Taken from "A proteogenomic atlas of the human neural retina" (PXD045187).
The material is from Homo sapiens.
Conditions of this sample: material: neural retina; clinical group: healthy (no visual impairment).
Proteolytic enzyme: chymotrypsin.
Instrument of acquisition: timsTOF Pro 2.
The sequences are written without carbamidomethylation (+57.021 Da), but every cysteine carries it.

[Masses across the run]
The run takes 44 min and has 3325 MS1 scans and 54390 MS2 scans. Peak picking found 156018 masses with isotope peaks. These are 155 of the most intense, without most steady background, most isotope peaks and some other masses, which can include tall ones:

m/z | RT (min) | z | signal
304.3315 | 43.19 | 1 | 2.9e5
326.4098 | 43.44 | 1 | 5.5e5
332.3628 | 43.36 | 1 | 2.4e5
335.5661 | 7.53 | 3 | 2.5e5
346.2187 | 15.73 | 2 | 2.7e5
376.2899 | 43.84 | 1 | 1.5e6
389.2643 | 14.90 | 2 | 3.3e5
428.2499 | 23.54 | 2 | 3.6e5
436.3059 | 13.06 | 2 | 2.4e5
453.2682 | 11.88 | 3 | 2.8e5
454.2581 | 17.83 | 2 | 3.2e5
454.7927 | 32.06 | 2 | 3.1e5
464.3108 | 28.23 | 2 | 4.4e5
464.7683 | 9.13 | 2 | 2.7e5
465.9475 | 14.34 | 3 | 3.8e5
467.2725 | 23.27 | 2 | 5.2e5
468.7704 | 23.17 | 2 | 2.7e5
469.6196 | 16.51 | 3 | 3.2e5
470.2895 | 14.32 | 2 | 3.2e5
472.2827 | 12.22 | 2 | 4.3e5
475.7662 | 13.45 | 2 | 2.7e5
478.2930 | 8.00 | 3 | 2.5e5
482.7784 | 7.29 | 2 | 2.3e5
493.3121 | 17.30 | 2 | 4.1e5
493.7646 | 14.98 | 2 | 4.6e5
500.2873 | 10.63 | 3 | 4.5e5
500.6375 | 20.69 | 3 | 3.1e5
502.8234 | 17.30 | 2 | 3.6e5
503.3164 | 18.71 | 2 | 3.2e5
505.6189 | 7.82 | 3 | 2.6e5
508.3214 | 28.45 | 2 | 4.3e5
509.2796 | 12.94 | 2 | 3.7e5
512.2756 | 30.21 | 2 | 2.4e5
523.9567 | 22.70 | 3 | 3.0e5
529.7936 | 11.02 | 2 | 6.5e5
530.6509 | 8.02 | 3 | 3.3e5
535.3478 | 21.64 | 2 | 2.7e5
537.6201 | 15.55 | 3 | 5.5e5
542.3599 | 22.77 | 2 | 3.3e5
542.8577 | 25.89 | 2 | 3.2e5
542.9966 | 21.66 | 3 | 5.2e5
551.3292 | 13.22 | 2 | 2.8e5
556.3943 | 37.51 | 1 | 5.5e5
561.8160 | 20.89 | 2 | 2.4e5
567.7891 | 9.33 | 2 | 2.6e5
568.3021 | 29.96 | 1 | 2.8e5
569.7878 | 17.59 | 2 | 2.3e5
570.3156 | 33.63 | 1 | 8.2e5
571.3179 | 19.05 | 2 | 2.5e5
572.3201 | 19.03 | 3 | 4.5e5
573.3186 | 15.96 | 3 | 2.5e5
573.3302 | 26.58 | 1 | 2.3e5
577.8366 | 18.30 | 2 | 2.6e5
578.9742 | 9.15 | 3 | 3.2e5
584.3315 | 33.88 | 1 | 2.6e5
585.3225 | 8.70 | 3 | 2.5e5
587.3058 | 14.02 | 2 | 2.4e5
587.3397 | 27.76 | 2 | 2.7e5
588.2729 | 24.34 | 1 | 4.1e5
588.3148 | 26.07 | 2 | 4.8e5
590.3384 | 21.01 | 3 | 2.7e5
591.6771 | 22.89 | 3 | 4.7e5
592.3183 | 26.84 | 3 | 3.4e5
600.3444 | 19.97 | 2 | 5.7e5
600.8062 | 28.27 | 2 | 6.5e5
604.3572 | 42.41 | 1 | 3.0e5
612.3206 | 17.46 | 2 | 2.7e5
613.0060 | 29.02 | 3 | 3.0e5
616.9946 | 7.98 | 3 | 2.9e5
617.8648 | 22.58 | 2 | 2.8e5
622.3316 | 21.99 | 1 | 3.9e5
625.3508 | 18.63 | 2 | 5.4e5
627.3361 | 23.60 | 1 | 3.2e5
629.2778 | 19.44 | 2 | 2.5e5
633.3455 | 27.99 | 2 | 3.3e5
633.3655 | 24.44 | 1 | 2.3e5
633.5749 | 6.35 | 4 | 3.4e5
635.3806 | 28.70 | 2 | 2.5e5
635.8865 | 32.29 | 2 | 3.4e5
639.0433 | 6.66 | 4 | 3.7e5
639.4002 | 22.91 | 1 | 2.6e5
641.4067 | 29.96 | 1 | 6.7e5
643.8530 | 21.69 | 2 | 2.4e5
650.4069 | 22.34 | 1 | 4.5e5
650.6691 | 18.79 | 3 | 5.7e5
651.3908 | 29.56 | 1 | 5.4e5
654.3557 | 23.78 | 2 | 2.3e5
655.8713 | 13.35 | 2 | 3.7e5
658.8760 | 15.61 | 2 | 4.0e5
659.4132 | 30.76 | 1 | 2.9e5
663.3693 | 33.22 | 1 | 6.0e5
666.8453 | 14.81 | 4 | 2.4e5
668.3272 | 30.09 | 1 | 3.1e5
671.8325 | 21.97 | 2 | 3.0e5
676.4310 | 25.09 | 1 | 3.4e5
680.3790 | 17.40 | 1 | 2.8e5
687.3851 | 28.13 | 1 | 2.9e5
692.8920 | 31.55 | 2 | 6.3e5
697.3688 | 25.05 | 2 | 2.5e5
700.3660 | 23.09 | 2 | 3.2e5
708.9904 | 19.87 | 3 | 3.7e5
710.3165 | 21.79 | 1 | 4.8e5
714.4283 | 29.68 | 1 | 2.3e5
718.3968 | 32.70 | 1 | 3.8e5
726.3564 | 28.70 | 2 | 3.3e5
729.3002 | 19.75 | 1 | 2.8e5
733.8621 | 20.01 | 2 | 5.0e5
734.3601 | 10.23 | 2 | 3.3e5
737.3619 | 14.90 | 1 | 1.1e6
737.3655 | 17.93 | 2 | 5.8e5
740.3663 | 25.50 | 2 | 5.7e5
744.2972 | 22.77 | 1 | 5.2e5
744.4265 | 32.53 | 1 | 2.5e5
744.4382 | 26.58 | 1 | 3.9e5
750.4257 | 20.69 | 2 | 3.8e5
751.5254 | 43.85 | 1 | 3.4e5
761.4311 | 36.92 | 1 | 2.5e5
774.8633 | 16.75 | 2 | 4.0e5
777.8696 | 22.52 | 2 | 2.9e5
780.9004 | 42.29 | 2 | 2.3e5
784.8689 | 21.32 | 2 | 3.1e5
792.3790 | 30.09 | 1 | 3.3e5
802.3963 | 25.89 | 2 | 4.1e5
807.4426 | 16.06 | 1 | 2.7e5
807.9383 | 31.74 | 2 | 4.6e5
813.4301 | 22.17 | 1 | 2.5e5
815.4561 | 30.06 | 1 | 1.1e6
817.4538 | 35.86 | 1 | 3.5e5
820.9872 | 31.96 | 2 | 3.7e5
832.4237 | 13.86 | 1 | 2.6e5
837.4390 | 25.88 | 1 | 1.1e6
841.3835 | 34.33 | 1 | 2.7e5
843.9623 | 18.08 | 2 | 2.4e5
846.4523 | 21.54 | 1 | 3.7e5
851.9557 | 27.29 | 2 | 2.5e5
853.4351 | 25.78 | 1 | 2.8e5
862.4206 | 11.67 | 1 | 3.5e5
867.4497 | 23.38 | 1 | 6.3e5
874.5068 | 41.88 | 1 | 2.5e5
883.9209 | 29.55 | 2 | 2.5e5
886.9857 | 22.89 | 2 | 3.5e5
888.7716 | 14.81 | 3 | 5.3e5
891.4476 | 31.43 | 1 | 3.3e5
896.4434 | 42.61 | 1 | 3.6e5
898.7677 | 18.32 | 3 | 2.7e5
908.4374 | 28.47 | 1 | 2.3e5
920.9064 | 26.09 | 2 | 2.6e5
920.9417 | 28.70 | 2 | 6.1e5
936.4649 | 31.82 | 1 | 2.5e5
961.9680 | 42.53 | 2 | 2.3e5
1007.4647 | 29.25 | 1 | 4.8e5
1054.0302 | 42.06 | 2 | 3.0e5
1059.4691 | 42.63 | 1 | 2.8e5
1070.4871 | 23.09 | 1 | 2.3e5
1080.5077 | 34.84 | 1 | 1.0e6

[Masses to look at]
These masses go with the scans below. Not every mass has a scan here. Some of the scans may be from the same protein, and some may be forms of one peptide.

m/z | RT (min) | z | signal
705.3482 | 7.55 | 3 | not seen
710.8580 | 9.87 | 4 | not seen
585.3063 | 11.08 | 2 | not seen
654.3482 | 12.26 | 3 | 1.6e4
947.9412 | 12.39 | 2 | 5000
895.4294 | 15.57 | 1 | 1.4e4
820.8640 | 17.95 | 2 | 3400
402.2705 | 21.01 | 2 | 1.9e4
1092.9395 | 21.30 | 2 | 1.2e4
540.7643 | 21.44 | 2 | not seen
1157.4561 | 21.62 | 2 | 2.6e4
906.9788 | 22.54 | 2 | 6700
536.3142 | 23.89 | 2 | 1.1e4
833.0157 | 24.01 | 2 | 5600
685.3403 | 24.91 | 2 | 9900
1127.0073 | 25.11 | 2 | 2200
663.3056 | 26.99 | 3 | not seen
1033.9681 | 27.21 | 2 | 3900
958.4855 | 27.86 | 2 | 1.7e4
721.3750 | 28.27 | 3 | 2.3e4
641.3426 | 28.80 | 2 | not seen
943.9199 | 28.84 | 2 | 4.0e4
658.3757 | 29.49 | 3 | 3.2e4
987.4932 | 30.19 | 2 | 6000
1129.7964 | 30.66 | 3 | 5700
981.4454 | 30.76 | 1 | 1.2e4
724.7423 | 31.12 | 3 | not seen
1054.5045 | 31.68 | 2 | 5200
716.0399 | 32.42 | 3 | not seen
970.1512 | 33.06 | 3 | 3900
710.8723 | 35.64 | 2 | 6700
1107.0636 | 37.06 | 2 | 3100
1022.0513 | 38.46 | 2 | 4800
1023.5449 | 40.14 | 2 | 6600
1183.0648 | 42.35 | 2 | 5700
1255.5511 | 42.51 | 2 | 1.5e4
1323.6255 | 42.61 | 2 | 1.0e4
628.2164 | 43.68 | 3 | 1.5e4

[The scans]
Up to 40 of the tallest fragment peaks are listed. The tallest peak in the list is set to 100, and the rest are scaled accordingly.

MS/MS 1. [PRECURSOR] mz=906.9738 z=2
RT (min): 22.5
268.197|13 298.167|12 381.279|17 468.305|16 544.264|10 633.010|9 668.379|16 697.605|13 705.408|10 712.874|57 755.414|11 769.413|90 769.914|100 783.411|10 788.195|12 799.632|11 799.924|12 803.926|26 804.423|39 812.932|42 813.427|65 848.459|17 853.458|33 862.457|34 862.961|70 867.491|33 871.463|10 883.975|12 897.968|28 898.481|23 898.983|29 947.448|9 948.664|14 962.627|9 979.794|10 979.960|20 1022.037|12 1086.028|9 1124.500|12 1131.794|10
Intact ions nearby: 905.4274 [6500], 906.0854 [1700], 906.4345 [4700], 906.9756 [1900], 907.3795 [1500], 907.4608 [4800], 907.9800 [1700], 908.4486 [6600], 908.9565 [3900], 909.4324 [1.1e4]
Peak assignments:
783.411,y7
871.463,y16(2+)
468.305,b5
668.379,b7 +AE
867.491,b9 +KA
712.874,b13(2+)
769.413,b14(2+) +L
812.932,b15(2+) +S
862.457,b16(2+) +V
862.961,y16-17(2+)
803.926,b15-18(2+)
804.423,b15-17(2+)
853.458,b16-18(2+)
897.968,prec-18(2+)
898.481,prec-17(2+)
769.914,b14(2+) 13C
813.427,b15(2+) 13C
898.983,prec-17(2+) 13C
Candidates, best first:
- APVISAEKAYHEQLSVA 0.99

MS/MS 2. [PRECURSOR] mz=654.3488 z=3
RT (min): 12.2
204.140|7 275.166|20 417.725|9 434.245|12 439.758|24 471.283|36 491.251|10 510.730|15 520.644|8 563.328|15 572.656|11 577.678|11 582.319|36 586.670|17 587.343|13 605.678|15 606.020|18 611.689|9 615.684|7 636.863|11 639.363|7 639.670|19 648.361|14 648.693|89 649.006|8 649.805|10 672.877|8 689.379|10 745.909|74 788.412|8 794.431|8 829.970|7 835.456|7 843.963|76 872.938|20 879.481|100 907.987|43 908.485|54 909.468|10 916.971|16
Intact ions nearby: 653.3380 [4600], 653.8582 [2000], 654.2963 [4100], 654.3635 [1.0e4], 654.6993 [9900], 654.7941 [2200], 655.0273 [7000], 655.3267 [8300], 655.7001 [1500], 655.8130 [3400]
Peak assignments:
689.379,y7
788.412,y15(2+)
916.971,y17(2+) +EK
636.863,b11(2+)
745.909,b13(2+) +AF
794.431,b14(2+) +P
843.963,b15(2+) +V
879.481,b16(2+) +A
907.987,b17(2+) +G
908.485,y17-17(2+)
835.456,b15-17(2+)
648.361,prec-18(3+)
648.693,prec-17(3+)
Candidates, best first:
- KEKIESEKGKDAFPVAGQ 0.90

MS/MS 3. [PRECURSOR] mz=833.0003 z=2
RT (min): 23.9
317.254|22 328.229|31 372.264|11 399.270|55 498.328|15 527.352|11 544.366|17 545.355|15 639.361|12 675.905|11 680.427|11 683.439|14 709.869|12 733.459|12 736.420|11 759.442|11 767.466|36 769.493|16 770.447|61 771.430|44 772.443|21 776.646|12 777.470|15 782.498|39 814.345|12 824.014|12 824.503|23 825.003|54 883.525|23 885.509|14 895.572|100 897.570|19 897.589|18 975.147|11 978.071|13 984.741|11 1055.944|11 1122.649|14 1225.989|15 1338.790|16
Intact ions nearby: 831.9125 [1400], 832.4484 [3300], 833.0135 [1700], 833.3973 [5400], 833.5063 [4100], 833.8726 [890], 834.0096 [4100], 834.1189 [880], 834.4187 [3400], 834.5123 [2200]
Peak assignments:
544.366,y5
770.447,y7 +PE
883.525,y8 +I
733.459,y14(2+)
683.439,b8
782.498,b9 +V
895.572,b10 +I
767.466,b16(2+)
824.014,prec-18(2+)
824.503,prec-17(2+)
639.361,internal PELNGK
Candidates, best first:
- GAAKAVGKVIPELNGKL 0.60

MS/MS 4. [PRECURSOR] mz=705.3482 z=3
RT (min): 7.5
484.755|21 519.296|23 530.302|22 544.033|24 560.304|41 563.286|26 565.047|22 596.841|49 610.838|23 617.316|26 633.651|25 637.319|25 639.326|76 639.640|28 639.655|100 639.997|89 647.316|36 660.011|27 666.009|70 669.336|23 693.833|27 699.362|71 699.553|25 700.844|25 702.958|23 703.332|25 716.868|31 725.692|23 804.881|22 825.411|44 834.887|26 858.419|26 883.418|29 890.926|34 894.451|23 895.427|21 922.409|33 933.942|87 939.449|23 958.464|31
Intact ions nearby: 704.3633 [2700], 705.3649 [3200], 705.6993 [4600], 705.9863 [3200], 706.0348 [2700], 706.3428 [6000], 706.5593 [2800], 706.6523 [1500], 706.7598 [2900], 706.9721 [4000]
Peak assignments:
922.409,y9
610.838,y12(2+) +LGK
825.411,y16(2+)
958.464,y18(2+) +HE
894.451,b8
596.841,b11(2+) +LGK
883.418,b17(2+)
933.942,b18(2+) +T
699.362,prec-18(3+)
Candidates, best first:
- VVHEKADDLGKGGNEESTKT 0.75

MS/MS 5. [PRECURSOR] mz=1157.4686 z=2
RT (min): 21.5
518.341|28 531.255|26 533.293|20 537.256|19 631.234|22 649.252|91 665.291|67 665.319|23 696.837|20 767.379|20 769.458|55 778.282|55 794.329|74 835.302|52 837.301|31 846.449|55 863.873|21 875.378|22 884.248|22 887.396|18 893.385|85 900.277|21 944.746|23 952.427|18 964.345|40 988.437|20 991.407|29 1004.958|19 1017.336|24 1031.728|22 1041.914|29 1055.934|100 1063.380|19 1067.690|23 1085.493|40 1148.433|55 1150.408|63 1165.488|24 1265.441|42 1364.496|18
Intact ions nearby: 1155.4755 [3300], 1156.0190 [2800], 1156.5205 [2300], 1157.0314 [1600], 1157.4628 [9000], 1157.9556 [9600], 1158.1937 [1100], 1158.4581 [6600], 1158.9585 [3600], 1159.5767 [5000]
Peak assignments:
649.252,y6
778.282,y7 +E
835.302,y8 +G
964.345,y9 +E
1063.380,y10 +V
1150.408,y11 +S
1265.441,y12 +D
1364.496,y13 +V
665.291,b5
794.329,b6 +E
893.385,b7 +V
631.234,y6-18
875.378,b7-18
1148.433,prec-18(2+)
Candidates, best first:
- EKDYEEVGVDSVEGEGEEEGE 0.99

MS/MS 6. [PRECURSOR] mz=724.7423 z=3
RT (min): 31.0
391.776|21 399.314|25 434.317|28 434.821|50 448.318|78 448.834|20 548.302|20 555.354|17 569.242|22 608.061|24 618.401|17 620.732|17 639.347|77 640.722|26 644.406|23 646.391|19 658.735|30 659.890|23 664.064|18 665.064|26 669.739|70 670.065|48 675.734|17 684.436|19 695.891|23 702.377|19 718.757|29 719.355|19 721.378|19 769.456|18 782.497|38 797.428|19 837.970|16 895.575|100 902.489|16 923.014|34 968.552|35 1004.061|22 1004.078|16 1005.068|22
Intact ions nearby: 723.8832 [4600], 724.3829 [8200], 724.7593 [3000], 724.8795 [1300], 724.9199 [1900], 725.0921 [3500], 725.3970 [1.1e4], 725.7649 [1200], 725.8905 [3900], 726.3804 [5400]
Peak assignments:
639.347,y12(2+)
695.891,y13(2+) +I
837.970,y16(2+) +GKV
923.014,y18(2+) +AV
782.497,b9
895.575,b10 +I
968.552,b20(2+)
1004.078,b21(2+) +A
718.757,prec-18(3+)
Candidates, best first:
- GAAKAVGKVIPELNGKLTGMAF 0.85

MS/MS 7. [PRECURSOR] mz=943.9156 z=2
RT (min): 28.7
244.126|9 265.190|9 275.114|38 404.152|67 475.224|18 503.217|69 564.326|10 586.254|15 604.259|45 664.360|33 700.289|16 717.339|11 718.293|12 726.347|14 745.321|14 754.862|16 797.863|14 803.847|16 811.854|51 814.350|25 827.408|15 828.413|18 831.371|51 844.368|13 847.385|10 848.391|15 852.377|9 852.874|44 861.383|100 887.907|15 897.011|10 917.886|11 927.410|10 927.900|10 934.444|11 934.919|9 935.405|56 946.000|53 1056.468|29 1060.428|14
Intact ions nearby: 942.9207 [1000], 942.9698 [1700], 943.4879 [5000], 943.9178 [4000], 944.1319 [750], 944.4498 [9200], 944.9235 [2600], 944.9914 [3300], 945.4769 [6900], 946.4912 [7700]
Peak assignments:
664.360,y5
827.408,y6 +Y
1056.468,y8 +ND
604.259,b5
718.293,b6 +N
831.371,b7 +L
1060.428,b9 +ND
811.854,b13(2+)
861.383,b14(2+) +V
797.863,y13-18(2+)
586.254,b5-18
700.289,b6-18
814.350,b7-17
927.410,b8-18
852.377,b14-18(2+)
852.874,b14-17(2+)
934.919,prec-18(2+)
935.405,prec-17(2+)
Candidates, best first:
- NCEVTNLNDYRENVF 0.99

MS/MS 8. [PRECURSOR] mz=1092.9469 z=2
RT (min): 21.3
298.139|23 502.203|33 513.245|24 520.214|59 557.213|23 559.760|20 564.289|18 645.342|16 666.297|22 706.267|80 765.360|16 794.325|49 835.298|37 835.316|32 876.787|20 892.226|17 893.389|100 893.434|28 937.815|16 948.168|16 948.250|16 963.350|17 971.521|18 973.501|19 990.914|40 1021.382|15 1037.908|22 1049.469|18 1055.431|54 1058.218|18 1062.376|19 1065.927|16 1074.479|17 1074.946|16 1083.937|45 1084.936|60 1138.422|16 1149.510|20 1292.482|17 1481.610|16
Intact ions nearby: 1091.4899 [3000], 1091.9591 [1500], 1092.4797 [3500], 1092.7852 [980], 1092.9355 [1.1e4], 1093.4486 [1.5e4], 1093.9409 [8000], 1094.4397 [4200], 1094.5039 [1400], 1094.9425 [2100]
Against scan 5, this peptide measures about 129.04 Da lighter. The peaks in common include that scan's b6 and b7. Shifted by that mass: scan 5's y8 to 706.267 (y7 here), y9 to 835.298 (y8 here), y11 to 1021.382 (y10 here).
Peak assignments:
706.267,y7
835.298,y8 +E
1021.382,y10 +SV
1292.482,y13 +GVD
794.325,b6
893.389,b7 +V
1049.469,b9 +GV
990.914,b18(2+)
1055.431,b19(2+) +E
1083.937,prec-18(2+)
Candidates, best first:
- EKDYEEVGVDSVEGEGEEEG 0.90

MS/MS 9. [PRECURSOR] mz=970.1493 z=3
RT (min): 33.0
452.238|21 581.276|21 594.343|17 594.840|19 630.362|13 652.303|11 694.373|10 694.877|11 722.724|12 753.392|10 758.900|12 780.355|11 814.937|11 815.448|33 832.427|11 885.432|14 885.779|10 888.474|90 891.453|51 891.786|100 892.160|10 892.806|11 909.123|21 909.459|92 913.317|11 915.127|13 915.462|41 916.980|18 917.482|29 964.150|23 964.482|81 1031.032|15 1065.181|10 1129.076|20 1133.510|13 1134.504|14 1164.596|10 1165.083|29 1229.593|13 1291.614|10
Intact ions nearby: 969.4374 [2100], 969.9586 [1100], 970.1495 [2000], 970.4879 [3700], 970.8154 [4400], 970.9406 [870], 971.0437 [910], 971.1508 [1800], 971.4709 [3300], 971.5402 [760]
Peak assignments:
581.276,y5
652.303,y6 +A
780.355,y7 +Q
1133.510,y11
832.427,b8
594.343,b12(2+)
694.373,b14(2+) +AE
814.937,b16(2+) +QL
888.474,b17(2+) +F
916.980,b18(2+) +G
1129.076,b22(2+)
1164.596,b23(2+) +A
964.150,prec-18(3+)
964.482,prec-17(3+)
594.840,b12(2+) 13C
694.877,b14(2+) 13C
917.482,b18(2+) 13C
1134.504,y11 13C
Candidates, best first:
- GGTLPKYDGKAVAEQLFGPQAQAENTAF 0.90

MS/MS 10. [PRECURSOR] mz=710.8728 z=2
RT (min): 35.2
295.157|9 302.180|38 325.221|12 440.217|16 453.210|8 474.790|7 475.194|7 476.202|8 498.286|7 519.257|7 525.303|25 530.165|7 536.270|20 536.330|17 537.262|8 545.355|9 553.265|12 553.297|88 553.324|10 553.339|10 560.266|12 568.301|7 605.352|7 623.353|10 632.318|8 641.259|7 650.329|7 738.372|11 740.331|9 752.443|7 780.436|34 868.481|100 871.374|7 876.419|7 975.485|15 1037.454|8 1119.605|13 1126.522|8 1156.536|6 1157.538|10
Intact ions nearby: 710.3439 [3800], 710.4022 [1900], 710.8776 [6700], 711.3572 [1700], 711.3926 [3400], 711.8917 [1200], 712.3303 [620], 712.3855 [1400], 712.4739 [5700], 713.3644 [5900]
Peak assignments:
868.481,y8
553.265,b5
650.329,b6 +P
876.419,b8 +PE
975.485,b9 +V
632.318,b6-18
Candidates, best first:
- NNPNIPPEVISNL 0.90

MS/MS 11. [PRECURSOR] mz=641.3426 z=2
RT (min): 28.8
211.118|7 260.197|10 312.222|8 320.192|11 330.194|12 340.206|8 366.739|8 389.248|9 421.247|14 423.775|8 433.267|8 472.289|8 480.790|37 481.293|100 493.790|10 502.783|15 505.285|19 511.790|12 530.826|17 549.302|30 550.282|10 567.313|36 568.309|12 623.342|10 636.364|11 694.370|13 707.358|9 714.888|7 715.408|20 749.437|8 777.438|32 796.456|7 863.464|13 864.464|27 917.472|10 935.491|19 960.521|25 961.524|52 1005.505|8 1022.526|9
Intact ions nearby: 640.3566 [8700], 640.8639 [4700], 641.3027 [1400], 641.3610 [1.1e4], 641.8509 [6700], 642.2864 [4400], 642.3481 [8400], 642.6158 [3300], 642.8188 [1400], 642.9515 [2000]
Peak assignments:
505.285,y5
715.408,y7 +PI
567.313,b7
777.438,b9 +PI
864.464,b10 +S
935.491,b11 +A
1022.526,b12 +S
549.302,b7-18
550.282,b7-17
917.472,b11-18
1005.505,b12-17
749.437,a9
568.309,b7 13C
Candidates, best first:
- GLGPGGQPISASQL 0.90

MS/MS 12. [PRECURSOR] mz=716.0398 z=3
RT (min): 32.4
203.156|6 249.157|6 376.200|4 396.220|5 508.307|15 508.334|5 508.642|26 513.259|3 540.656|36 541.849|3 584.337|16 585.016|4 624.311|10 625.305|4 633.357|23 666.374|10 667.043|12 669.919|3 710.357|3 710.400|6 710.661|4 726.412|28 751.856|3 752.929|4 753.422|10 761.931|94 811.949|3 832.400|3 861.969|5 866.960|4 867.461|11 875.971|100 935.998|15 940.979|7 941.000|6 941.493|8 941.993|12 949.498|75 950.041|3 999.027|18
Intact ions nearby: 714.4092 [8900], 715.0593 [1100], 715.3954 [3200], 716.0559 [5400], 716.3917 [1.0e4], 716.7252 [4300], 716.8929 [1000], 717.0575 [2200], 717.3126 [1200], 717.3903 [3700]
Peak assignments:
624.311,y5
633.357,b13(2+)
726.412,b15(2+) +AD
761.931,b16(2+) +A
875.971,b18(2+) +PM
949.498,b19(2+) +F
999.027,b20(2+) +V
752.929,b16-18(2+)
753.422,b16-17(2+)
866.960,b18-18(2+)
867.461,b18-17(2+)
940.979,b19-17(2+)
710.357,prec-17(3+)
625.305,y5 13C
941.493,b19-17(2+) 13C
941.993,b19-17(2+) 13C2
Candidates, best first:
- QGGAKRVIISAPSADAPMFVM 0.90

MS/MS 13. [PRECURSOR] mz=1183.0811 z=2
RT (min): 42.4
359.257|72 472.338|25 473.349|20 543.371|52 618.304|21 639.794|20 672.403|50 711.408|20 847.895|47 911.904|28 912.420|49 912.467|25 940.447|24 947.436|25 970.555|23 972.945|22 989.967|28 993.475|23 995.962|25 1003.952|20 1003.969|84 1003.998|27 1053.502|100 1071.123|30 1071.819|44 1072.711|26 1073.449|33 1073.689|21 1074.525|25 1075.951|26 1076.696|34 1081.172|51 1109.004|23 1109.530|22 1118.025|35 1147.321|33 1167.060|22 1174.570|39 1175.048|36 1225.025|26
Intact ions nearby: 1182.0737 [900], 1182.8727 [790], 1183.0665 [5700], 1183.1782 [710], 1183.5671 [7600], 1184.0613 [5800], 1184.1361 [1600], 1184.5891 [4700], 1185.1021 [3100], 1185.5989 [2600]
Peak assignments:
543.371,y5
672.403,y6 +E
970.555,y10
940.447,y18(2+)
911.904,b18(2+)
947.436,b19(2+) +A
1003.969,b20(2+) +I
1053.502,b21(2+) +V
639.794,b12-18(2+)
1109.004,b22-17(2+)
1174.570,prec-17(2+)
912.420,b18(2+) 13C
Candidates, best first:
- VGTNNHENTAEEVAGGIEAIVQL 0.90

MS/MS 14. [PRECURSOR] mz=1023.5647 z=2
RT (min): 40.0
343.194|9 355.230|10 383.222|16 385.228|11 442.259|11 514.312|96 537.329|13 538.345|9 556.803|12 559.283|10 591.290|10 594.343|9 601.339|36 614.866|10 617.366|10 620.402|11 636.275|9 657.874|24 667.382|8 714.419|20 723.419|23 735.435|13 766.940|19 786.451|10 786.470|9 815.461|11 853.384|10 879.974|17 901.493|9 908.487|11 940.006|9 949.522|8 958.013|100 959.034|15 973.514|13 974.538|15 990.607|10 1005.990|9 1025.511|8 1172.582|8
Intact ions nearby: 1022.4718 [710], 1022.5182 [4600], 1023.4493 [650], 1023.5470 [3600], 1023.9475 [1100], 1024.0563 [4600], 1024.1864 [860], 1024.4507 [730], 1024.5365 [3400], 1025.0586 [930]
Peak assignments:
514.312,y5
601.339,y6 +S
714.419,y7 +L
973.514,y10 +TSA
620.402,b6
735.435,b7 +D
974.538,b10 +PAA
537.329,b11(2+) +V
723.419,b15(2+)
766.940,b16(2+) +S
815.461,b17(2+) +P
879.974,b18(2+) +E
908.487,b19(2+) +G
958.013,b20(2+) +V
657.874,b14-18(2+)
949.522,b20-17(2+)
Candidates, best first:
- RLPPGVDPAAVTSALSPEGVL 0.99

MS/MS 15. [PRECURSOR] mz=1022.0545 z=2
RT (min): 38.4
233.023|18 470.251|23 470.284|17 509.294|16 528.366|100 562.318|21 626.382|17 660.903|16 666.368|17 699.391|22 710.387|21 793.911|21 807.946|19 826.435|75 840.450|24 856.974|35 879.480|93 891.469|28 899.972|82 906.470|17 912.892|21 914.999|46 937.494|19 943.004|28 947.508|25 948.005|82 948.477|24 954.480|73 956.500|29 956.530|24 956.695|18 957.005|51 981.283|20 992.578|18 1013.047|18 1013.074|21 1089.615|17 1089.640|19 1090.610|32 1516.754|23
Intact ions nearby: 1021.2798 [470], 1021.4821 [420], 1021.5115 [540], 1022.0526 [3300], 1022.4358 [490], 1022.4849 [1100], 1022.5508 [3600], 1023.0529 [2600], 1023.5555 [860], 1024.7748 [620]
Peak assignments:
992.578,y9
1089.640,y10 +P
879.480,y17(2+)
914.999,y18(2+) +A
470.251,b5
826.435,b9
954.480,b10 +Q
899.972,b18(2+)
956.500,b19(2+) +I
906.470,y18-17(2+)
957.005,y19-17(2+)
891.469,b18-17(2+)
947.508,b19-18(2+)
948.005,b19-17(2+)
1013.047,prec-18(2+)
Candidates, best first:
- ITAPSGVEAQPVHDLPVSIL 0.90

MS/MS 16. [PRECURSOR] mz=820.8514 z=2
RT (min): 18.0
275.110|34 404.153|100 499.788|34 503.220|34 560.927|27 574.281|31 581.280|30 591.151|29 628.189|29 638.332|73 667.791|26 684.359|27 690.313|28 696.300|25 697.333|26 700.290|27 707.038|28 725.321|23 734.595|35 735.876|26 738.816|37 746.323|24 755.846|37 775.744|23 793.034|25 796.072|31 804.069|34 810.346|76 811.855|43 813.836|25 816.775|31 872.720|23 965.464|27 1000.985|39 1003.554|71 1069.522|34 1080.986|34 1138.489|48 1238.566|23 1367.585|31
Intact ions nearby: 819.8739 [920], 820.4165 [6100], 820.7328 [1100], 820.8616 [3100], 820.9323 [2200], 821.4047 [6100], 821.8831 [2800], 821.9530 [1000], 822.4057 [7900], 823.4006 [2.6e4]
Peak assignments:
581.280,y4
696.300,y5 +D
810.346,y6 +N
690.313,b11(2+)
700.290,b6-18
746.323,b12-17(2+)
811.855,prec-18(2+)
Candidates, best first:
- NCEVTNLNDYREN 0.90

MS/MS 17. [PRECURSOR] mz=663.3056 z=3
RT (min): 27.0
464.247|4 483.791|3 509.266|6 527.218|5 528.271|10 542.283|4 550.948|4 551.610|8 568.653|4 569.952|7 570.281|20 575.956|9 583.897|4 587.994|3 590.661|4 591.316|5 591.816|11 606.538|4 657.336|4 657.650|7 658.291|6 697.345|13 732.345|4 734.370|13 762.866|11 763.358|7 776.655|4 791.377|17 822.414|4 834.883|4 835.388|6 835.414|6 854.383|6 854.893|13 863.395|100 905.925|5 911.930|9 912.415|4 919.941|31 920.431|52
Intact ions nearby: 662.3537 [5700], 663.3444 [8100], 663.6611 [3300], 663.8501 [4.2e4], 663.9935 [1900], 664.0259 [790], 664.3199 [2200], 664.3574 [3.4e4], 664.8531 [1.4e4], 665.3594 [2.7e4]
Peak assignments:
734.370,b7
591.316,b12(2+)
697.345,b14(2+) +PD
762.866,b15(2+) +M
791.377,b16(2+) +G
834.883,b17(2+) +S
863.395,b18(2+) +G
919.941,b19(2+) +L
570.281,b6-17
854.383,b18-18(2+)
854.893,b18-17(2+)
657.650,prec-17(3+)
763.358,b15(2+) 13C
835.388,b17(2+) 13C
920.431,b19(2+) 13C
Candidates, best first:
- QRTGGSFPGGHVPDMGSGLM 0.90

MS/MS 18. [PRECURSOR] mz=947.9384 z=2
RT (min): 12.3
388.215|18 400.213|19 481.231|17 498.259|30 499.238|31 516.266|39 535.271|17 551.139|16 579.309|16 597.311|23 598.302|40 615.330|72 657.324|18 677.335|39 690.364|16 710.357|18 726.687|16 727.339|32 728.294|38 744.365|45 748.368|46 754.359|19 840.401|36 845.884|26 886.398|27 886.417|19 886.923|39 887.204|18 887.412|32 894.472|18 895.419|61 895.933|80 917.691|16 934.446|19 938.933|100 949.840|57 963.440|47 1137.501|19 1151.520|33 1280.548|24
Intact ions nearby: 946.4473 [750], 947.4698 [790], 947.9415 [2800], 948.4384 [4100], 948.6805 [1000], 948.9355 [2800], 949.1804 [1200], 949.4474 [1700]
Peak assignments:
677.335,y7
748.368,y8 +A
963.440,y10 +SQ
1151.520,y12 +ST
1280.548,y13 +E
754.359,y16(2+) +GAV
840.401,y18(2+) +AT
615.330,b7
744.365,b8 +E
845.884,b18(2+)
895.419,b19(2+) +V
499.238,b6-17
597.311,b7-18
598.302,b7-17
727.339,b8-17
886.417,b19-18(2+)
886.923,b19-17(2+)
938.933,prec-18(2+)
887.412,b19-17(2+) 13C
895.933,b19(2+) 13C
Candidates, best first:
- TNATGAVESTSQAGDRGSVS 0.90

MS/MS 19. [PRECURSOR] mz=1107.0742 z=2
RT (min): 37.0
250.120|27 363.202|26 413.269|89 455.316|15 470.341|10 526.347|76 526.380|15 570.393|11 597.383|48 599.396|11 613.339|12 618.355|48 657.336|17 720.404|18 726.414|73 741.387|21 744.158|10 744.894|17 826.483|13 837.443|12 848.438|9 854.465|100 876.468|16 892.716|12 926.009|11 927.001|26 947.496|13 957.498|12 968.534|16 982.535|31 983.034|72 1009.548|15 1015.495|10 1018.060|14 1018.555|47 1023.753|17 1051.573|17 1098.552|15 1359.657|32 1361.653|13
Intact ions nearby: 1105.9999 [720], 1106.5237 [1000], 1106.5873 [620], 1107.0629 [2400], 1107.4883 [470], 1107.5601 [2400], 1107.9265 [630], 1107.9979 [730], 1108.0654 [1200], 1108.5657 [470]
Peak assignments:
618.355,y5
848.438,y7 +ET
947.496,y8 +V
1359.657,y12
957.498,y17(2+)
597.383,b6
726.414,b7 +E
854.465,b8 +Q
876.468,b16(2+)
926.009,b17(2+) +V
982.535,b18(2+) +I
1018.060,b19(2+) +A
837.443,b8-17
1009.548,b19-17(2+)
1098.552,prec-17(2+)
983.034,b18(2+) 13C
Candidates, best first:
- AIDLIAEQPVSEVETRVIAC 0.99

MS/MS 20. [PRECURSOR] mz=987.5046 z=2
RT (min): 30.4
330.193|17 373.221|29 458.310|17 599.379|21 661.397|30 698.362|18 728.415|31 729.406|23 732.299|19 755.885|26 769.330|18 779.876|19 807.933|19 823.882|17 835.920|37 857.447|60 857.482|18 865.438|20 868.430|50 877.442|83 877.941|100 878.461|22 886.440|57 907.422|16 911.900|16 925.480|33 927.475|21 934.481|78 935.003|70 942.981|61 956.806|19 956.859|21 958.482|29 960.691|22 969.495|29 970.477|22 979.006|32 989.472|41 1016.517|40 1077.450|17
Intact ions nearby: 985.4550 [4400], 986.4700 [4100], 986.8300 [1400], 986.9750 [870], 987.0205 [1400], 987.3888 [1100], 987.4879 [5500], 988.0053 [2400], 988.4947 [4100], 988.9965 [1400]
Peak assignments:
661.397,y6
1016.517,y9 +PEE
865.438,y15(2+)
599.379,b5
728.415,b6 +E
857.447,b7 +E
958.482,b8 +T
835.920,b14(2+)
886.440,b15(2+) +T
942.981,b16(2+) +I
877.442,b15-18(2+)
877.941,b15-17(2+)
934.481,b16-17(2+)
979.006,prec-17(2+)
Candidates, best first:
- IMQLLEETPEEKQTTIA 0.90

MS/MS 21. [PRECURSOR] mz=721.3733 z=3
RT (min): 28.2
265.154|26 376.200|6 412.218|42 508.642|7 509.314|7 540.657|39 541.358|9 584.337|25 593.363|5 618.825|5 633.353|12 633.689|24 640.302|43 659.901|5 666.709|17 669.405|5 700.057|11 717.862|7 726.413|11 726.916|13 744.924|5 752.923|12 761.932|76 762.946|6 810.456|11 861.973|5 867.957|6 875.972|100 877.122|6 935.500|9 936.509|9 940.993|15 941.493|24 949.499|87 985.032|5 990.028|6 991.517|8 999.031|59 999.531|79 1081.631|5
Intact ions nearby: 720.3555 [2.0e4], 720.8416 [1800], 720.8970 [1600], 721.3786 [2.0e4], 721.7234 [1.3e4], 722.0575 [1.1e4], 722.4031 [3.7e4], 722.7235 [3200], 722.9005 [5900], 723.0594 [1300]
Compared with scan 12, the neutral mass is about 16.00 Da heavier. Shared peaks include scan 12's b13(2+), b15(2+), b16(2+), b18(2+), b19(2+) and b20(2+). Moved by the same mass: that scan's y5 to 640.302.
Peak assignments:
640.302,y5
1081.631,b11
633.353,b13(2+) +PS
726.413,b15(2+) +AD
761.932,b16(2+) +A
810.456,b17(2+) +P
875.972,b18(2+) +M
949.499,b19(2+) +F
999.031,b20(2+) +V
659.901,b14-18(2+)
717.862,b15-17(2+)
752.923,b16-18(2+)
940.993,b19-17(2+)
990.028,b20-18(2+)
726.916,b15(2+) 13C
941.493,b19-17(2+) 13C
999.531,b20(2+) 13C
Candidates, best first:
- QGGAKRVIISAPSADAPMFVM(ox) 0.90

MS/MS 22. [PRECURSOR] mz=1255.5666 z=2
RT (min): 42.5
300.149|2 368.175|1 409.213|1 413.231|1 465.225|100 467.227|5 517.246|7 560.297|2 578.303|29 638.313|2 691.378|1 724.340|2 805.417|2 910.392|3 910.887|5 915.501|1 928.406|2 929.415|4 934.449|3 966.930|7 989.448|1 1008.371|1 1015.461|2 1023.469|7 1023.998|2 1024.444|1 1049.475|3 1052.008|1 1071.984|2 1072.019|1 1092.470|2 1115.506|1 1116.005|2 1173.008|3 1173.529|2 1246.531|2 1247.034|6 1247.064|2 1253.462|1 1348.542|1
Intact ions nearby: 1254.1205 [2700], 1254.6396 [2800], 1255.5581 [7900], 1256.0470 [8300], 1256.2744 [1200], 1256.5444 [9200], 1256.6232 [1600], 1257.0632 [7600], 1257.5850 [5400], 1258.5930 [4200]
Peak assignments:
578.303,y5
691.378,y6 +I
805.417,y7 +N
934.449,y8 +E
1049.475,y9 +D
724.340,b7
928.406,b9 +GF
1348.542,b12 +YQE
910.392,b16(2+)
966.930,b17(2+) +I
1023.469,b18(2+) +L
1072.019,b19(2+) +P
1115.506,b20(2+) +S
1173.008,b21(2+) +D
1246.531,prec-18(2+)
1247.064,prec-17(2+)
910.887,b16(2+) 13C
1116.005,b20(2+) 13C
1173.529,b21(2+) 13C
Candidates, best first:
- VHGDDLSGFYQEIDENILPSDF 0.99

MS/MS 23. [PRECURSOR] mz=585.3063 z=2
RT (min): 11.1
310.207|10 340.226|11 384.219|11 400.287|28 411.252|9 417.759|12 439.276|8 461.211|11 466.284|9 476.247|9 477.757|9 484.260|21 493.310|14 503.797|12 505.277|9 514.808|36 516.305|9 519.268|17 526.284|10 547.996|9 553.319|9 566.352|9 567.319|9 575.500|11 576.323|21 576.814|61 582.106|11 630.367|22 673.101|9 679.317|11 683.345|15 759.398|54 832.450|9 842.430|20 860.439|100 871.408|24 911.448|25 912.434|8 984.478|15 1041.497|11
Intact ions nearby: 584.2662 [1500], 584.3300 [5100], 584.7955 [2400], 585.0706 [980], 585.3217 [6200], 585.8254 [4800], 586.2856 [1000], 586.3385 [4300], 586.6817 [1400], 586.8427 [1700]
Peak assignments:
871.408,y7
984.478,y8 +L
1041.497,y9 +G
630.367,b6
759.398,b7 +E
860.439,b8 +T
484.260,b5-17
842.430,b8-18
832.450,a8
576.323,prec-18(2+)
576.814,prec-17(2+)
Candidates, best first:
- KGLTTEETKY 0.99

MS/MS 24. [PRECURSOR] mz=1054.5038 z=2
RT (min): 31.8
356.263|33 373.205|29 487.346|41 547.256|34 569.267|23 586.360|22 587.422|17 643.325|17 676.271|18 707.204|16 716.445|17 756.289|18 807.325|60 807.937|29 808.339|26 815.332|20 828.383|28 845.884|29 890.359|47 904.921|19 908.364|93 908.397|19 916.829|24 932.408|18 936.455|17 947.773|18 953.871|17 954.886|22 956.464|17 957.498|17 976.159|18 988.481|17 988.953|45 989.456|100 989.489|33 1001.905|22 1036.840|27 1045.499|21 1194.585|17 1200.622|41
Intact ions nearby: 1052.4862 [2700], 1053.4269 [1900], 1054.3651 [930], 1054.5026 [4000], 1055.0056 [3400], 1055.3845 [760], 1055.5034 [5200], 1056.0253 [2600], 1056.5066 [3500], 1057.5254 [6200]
Peak assignments:
1200.622,y11
676.271,b7
807.325,b8 +M
908.364,b9 +T
932.408,b18(2+)
988.953,b19(2+) +I
356.263,y3-17
890.359,b9-18
1045.499,prec-18(2+)
808.339,b8 13C
989.456,b19(2+) 13C
Candidates, best first:
- SSDSGIEMTPAESTEVNKIL 0.90

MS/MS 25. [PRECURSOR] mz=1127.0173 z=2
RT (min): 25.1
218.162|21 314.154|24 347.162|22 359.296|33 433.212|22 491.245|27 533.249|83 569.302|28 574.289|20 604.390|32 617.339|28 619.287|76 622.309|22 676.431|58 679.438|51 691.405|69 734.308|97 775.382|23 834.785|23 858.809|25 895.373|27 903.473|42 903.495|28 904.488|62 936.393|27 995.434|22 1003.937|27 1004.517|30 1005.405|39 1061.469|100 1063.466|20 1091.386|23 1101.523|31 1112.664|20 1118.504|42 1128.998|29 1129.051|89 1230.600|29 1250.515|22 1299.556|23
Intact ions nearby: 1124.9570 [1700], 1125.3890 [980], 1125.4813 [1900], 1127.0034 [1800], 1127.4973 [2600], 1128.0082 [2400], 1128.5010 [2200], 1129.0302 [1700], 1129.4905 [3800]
Peak assignments:
604.390,y6
691.405,y7 +S
903.473,y9 +PD
1004.517,y10 +T
1230.600,y12 +PE
1003.937,y20(2+)
619.287,b6
734.308,b7 +D
936.393,b9 +TT
1061.469,b21(2+)
995.434,y20-17(2+)
1005.405,b10-18
1118.504,prec-17(2+)
Candidates, best first:
- VFEDGADTTSPETPDSSASKVL 0.90

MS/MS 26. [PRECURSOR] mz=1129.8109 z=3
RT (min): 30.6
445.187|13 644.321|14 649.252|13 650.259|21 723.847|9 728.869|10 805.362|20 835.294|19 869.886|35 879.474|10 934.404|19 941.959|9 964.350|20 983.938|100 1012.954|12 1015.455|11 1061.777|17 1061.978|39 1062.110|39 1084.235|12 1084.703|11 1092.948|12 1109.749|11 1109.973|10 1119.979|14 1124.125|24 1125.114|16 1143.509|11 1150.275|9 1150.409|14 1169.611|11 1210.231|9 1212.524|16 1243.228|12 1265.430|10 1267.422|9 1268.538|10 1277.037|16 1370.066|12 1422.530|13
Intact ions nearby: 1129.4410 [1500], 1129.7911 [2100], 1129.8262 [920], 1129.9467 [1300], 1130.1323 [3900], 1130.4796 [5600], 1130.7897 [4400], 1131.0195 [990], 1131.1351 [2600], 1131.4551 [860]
Compared with scan 5, the neutral mass is about 1073.49 Da heavier. Shared peaks include that scan's y6, y8, y9, y11 and y12.
Peak assignments:
649.252,y6
835.294,y8 +GE
964.350,y9 +E
1150.409,y11 +SV
1265.430,y12 +D
1092.948,y20(2+)
723.847,b13(2+)
805.362,b14(2+) +Y
869.886,b15(2+) +E
934.404,b16(2+) +E
983.938,b17(2+) +V
1061.978,b19(2+) +GV
1212.524,b22(2+) +DSV
1277.037,b23(2+) +E
1370.066,b25(2+) +GE
1268.538,b23-17(2+)
1124.125,prec-17(3+)
Candidates, best first:
- SEAREDMAALEKDYEEVGVDSVEGEGEEEGE 0.90

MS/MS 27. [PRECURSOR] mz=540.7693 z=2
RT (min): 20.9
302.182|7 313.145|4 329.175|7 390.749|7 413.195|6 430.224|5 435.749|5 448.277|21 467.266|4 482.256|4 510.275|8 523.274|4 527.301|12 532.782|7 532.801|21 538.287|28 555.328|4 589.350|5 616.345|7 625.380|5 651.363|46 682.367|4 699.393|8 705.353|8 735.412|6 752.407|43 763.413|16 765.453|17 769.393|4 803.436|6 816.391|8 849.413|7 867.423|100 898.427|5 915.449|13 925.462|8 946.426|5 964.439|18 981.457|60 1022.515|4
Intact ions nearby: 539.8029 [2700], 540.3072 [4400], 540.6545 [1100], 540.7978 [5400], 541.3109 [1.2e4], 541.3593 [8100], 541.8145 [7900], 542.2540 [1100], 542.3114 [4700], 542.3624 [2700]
Peak assignments:
538.287,y4
651.363,y5 +L
752.407,y6 +T
867.423,y7 +D
981.457,y8 +N
699.393,b6
915.449,b8 +SE
849.413,y7-18
964.439,y8-17
682.367,b6-17
769.393,b7-17
898.427,b8-17
Candidates, best first:
- VNDTLRSEF 0.99

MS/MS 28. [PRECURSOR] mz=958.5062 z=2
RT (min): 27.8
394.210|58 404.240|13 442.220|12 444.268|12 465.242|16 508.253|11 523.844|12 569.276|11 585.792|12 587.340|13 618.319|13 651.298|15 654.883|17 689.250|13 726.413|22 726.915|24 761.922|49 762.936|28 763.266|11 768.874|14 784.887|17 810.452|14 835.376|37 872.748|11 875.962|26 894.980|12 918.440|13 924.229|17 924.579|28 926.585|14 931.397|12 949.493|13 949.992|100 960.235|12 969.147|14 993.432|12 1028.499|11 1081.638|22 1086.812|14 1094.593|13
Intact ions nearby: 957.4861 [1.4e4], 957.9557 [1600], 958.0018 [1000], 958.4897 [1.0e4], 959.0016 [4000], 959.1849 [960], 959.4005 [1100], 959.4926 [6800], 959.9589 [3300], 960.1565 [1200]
Relative to scan 12, the neutral mass is about 230.10 Da lighter. The peaks in common include scan 12's b15(2+), b16(2+) and b18(2+).
Peak assignments:
651.298,y6
835.376,y8 +PS
993.432,y10 +SA
1081.638,b11
726.413,b15(2+)
761.922,b16(2+) +A
810.452,b17(2+) +P
875.962,b18(2+) +M
949.493,prec-18(2+)
949.992,prec-17(2+)
726.915,b15(2+) 13C
Candidates, best first:
- QGGAKRVIISAPSADAPMF 0.80

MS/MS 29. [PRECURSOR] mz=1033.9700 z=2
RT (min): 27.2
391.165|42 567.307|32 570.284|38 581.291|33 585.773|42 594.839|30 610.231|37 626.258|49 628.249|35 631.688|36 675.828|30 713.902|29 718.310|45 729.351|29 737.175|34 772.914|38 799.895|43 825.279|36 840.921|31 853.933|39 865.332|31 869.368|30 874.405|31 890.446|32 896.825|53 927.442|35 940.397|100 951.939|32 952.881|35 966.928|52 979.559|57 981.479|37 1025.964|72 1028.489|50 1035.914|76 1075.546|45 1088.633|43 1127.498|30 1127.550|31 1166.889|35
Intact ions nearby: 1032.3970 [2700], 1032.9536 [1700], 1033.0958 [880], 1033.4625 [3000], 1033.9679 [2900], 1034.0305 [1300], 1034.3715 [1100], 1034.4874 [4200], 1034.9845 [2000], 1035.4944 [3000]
Peak assignments:
940.397,y11
874.405,b9
1028.489,b11 +GP
1127.550,b12 +V
865.332,y10-18
Candidates, best first:
- AGRIGSSNMGPVGSGISGGMGSM 0.60
- MSGPDNRGRGRGGFDRGGMS 0.10
Another sequence also explains some of the peaks.

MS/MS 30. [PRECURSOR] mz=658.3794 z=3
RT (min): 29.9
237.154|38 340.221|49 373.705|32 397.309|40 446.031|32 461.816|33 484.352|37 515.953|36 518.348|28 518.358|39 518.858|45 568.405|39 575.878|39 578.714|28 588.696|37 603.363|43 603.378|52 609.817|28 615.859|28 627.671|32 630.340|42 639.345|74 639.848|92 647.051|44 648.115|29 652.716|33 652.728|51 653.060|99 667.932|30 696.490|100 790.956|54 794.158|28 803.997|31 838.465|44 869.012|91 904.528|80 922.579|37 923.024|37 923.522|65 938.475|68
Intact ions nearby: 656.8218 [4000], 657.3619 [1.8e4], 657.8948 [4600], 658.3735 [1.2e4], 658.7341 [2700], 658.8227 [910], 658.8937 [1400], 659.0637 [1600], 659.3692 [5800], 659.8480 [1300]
Relative to scan 6, this peptide measures about 199.09 Da lighter. Shared peaks include that scan's y12(2+) and y18(2+). Shifted by that mass, divided by the ion's charge: scan 6's b10 to 696.490 (b7 here), b20(2+) to 869.012 (b17(2+) here), b21(2+) to 904.528 (b18(2+) here).
Peak assignments:
938.475,y9
639.345,y12(2+) +PEL
923.024,y18(2+)
696.490,b7
922.579,b9 +PE
518.348,b10(2+) +L
667.932,b13(2+) +NGK
869.012,b17(2+)
904.528,b18(2+) +A
630.340,y12-18(2+)
340.221,b7-17(2+)
652.716,prec-17(3+)
639.848,y12(2+) 13C
923.522,y18(2+) 13C
Candidates, best first:
- KAVGKVIPELNGKLTGMAF 0.90

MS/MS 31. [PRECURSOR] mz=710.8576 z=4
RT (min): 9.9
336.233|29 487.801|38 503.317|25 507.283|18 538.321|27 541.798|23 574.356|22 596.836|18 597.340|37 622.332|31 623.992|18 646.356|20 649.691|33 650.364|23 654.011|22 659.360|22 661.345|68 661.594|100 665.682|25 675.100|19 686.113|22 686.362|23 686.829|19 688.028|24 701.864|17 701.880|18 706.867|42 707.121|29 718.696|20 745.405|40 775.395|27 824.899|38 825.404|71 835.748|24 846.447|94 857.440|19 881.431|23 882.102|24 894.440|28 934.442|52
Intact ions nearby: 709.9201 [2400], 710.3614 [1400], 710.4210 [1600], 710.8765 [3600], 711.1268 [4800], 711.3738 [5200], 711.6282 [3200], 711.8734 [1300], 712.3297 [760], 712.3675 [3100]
Peak assignments:
503.317,y5
574.356,y6 +A
745.405,y8 +GN
846.447,y9 +T
538.321,y11(2+) +TK
646.356,y13(2+) +ES
824.899,y17(2+)
649.691,y20(3+) +LGK
688.028,y21(3+) +D
835.748,y25(3+)
881.431,y26(3+) +H
894.440,b8
596.836,b11(2+) +LGK
775.395,b15(2+)
665.682,b19(3+)
701.864,b14-18(2+)
825.404,y17(2+) 13C
Candidates, best first:
- VVHEKADDLGKGGNEESTKTGNAGSRLA 0.90

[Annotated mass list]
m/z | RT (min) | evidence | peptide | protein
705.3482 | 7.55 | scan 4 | VVHEKADDLGKGGNEESTKT (uncertain) | SOD1, if the peptide is right
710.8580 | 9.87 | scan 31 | VVHEKADDLGKGGNEESTKTGNAGSRLA | SOD1
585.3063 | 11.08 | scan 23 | KGLTTEETKY | KIAA1191
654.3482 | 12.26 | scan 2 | KEKIESEKGKDAFPVAGQ | RAD23B
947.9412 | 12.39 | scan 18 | TNATGAVESTSQAGDRGSVS | PACSIN1
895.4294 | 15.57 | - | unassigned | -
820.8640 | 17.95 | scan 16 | NCEVTNLNDYREN | ANP32A
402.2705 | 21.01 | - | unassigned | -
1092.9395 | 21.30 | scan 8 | EKDYEEVGVDSVEGEGEEEG | TUBA1B (or a close relative)
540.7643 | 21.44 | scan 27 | VNDTLRSEF | CWC15
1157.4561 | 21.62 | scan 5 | EKDYEEVGVDSVEGEGEEEGE | TUBA1B (or a close relative)
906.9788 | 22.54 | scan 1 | APVISAEKAYHEQLSVA | TUBA1B (or a close relative)
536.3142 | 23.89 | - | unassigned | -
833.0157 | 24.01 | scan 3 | GAAKAVGKVIPELNGKL (uncertain) | GAPDH, if the peptide is right
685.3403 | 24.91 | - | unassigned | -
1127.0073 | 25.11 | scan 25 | VFEDGADTTSPETPDSSASKVL | DCTN1
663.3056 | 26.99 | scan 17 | QRTGGSFPGGHVPDMGSGLM | MYEF2
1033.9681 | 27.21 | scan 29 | AGRIGSSNMGPVGSGISGGMGSM (uncertain) | MYEF2, if the peptide is right
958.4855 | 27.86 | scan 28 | QGGAKRVIISAPSADAPMF (uncertain) | GAPDH, if the peptide is right
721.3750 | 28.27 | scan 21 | QGGAKRVIISAPSADAPMFVM(ox) | GAPDH
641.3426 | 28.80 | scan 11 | GLGPGGQPISASQL | MYEF2
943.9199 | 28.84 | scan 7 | NCEVTNLNDYRENVF | ANP32A
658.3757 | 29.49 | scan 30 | KAVGKVIPELNGKLTGMAF | GAPDH
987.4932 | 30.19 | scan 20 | IMQLLEETPEEKQTTIA | PAFAH1B2
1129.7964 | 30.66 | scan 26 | SEAREDMAALEKDYEEVGVDSVEGEGEEEGE | TUBA1B (or a close relative)
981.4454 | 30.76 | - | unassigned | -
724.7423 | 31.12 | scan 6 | GAAKAVGKVIPELNGKLTGMAF | GAPDH
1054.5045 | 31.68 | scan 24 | SSDSGIEMTPAESTEVNKIL | RTN1
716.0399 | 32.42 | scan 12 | QGGAKRVIISAPSADAPMFVM | GAPDH
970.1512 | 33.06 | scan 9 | GGTLPKYDGKAVAEQLFGPQAQAENTAF | RLBP1
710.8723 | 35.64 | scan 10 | NNPNIPPEVISNL | MYEF2
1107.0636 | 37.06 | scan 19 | AIDLIAEQPVSEVETRVIAC | NDUFS6
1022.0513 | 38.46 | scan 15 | ITAPSGVEAQPVHDLPVSIL | HCFC1
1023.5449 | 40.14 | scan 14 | RLPPGVDPAAVTSALSPEGVL | HSPB6
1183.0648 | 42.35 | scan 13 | VGTNNHENTAEEVAGGIEAIVQL | PAFAH1B2
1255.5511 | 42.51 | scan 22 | VHGDDLSGFYQEIDENILPSDF | RLBP1
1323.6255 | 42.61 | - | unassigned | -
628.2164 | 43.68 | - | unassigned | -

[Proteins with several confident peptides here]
- Scans 1, 5, 8 and 26: 4 peptides of Tubulin alpha-1B chain (TUBA1B, P68363). These scans cover residues 273-289 and 419-449 of its 451 residues. Each could also come from a close relative.
- Scans 6, 12, 21 and 30: 3 peptides of Glyceraldehyde-3-phosphate dehydrogenase (GAPDH, P04406). These scans cover residues 113-133 and 212-233 of its 335 residues. Scans 3 and 28 may belong here too.
- Scans 7 and 16: 2 peptides of Acidic leucine-rich nuclear phosphoprotein 32 family member A (ANP32A, P39687). These scans cover residues 122-136 of its 249 residues.
- Scans 9 and 22: 2 peptides of Retinaldehyde-binding protein 1 (RLBP1, P12271). These scans cover residues 268-317 of its 317 residues.
- Scans 10, 11 and 17: 3 peptides of Myelin expression factor 2 (MYEF2, Q9P2K5). These scans cover residues 187-206, 214-226 and 337-350 of its 600 residues. Scan 29 may belong here too.
- Scans 13 and 20: 2 peptides of Platelet-activating factor acetylhydrolase IB subunit alpha2 (PAFAH1B2, P68402). These scans cover residues 102-124 and 213-229 of its 229 residues.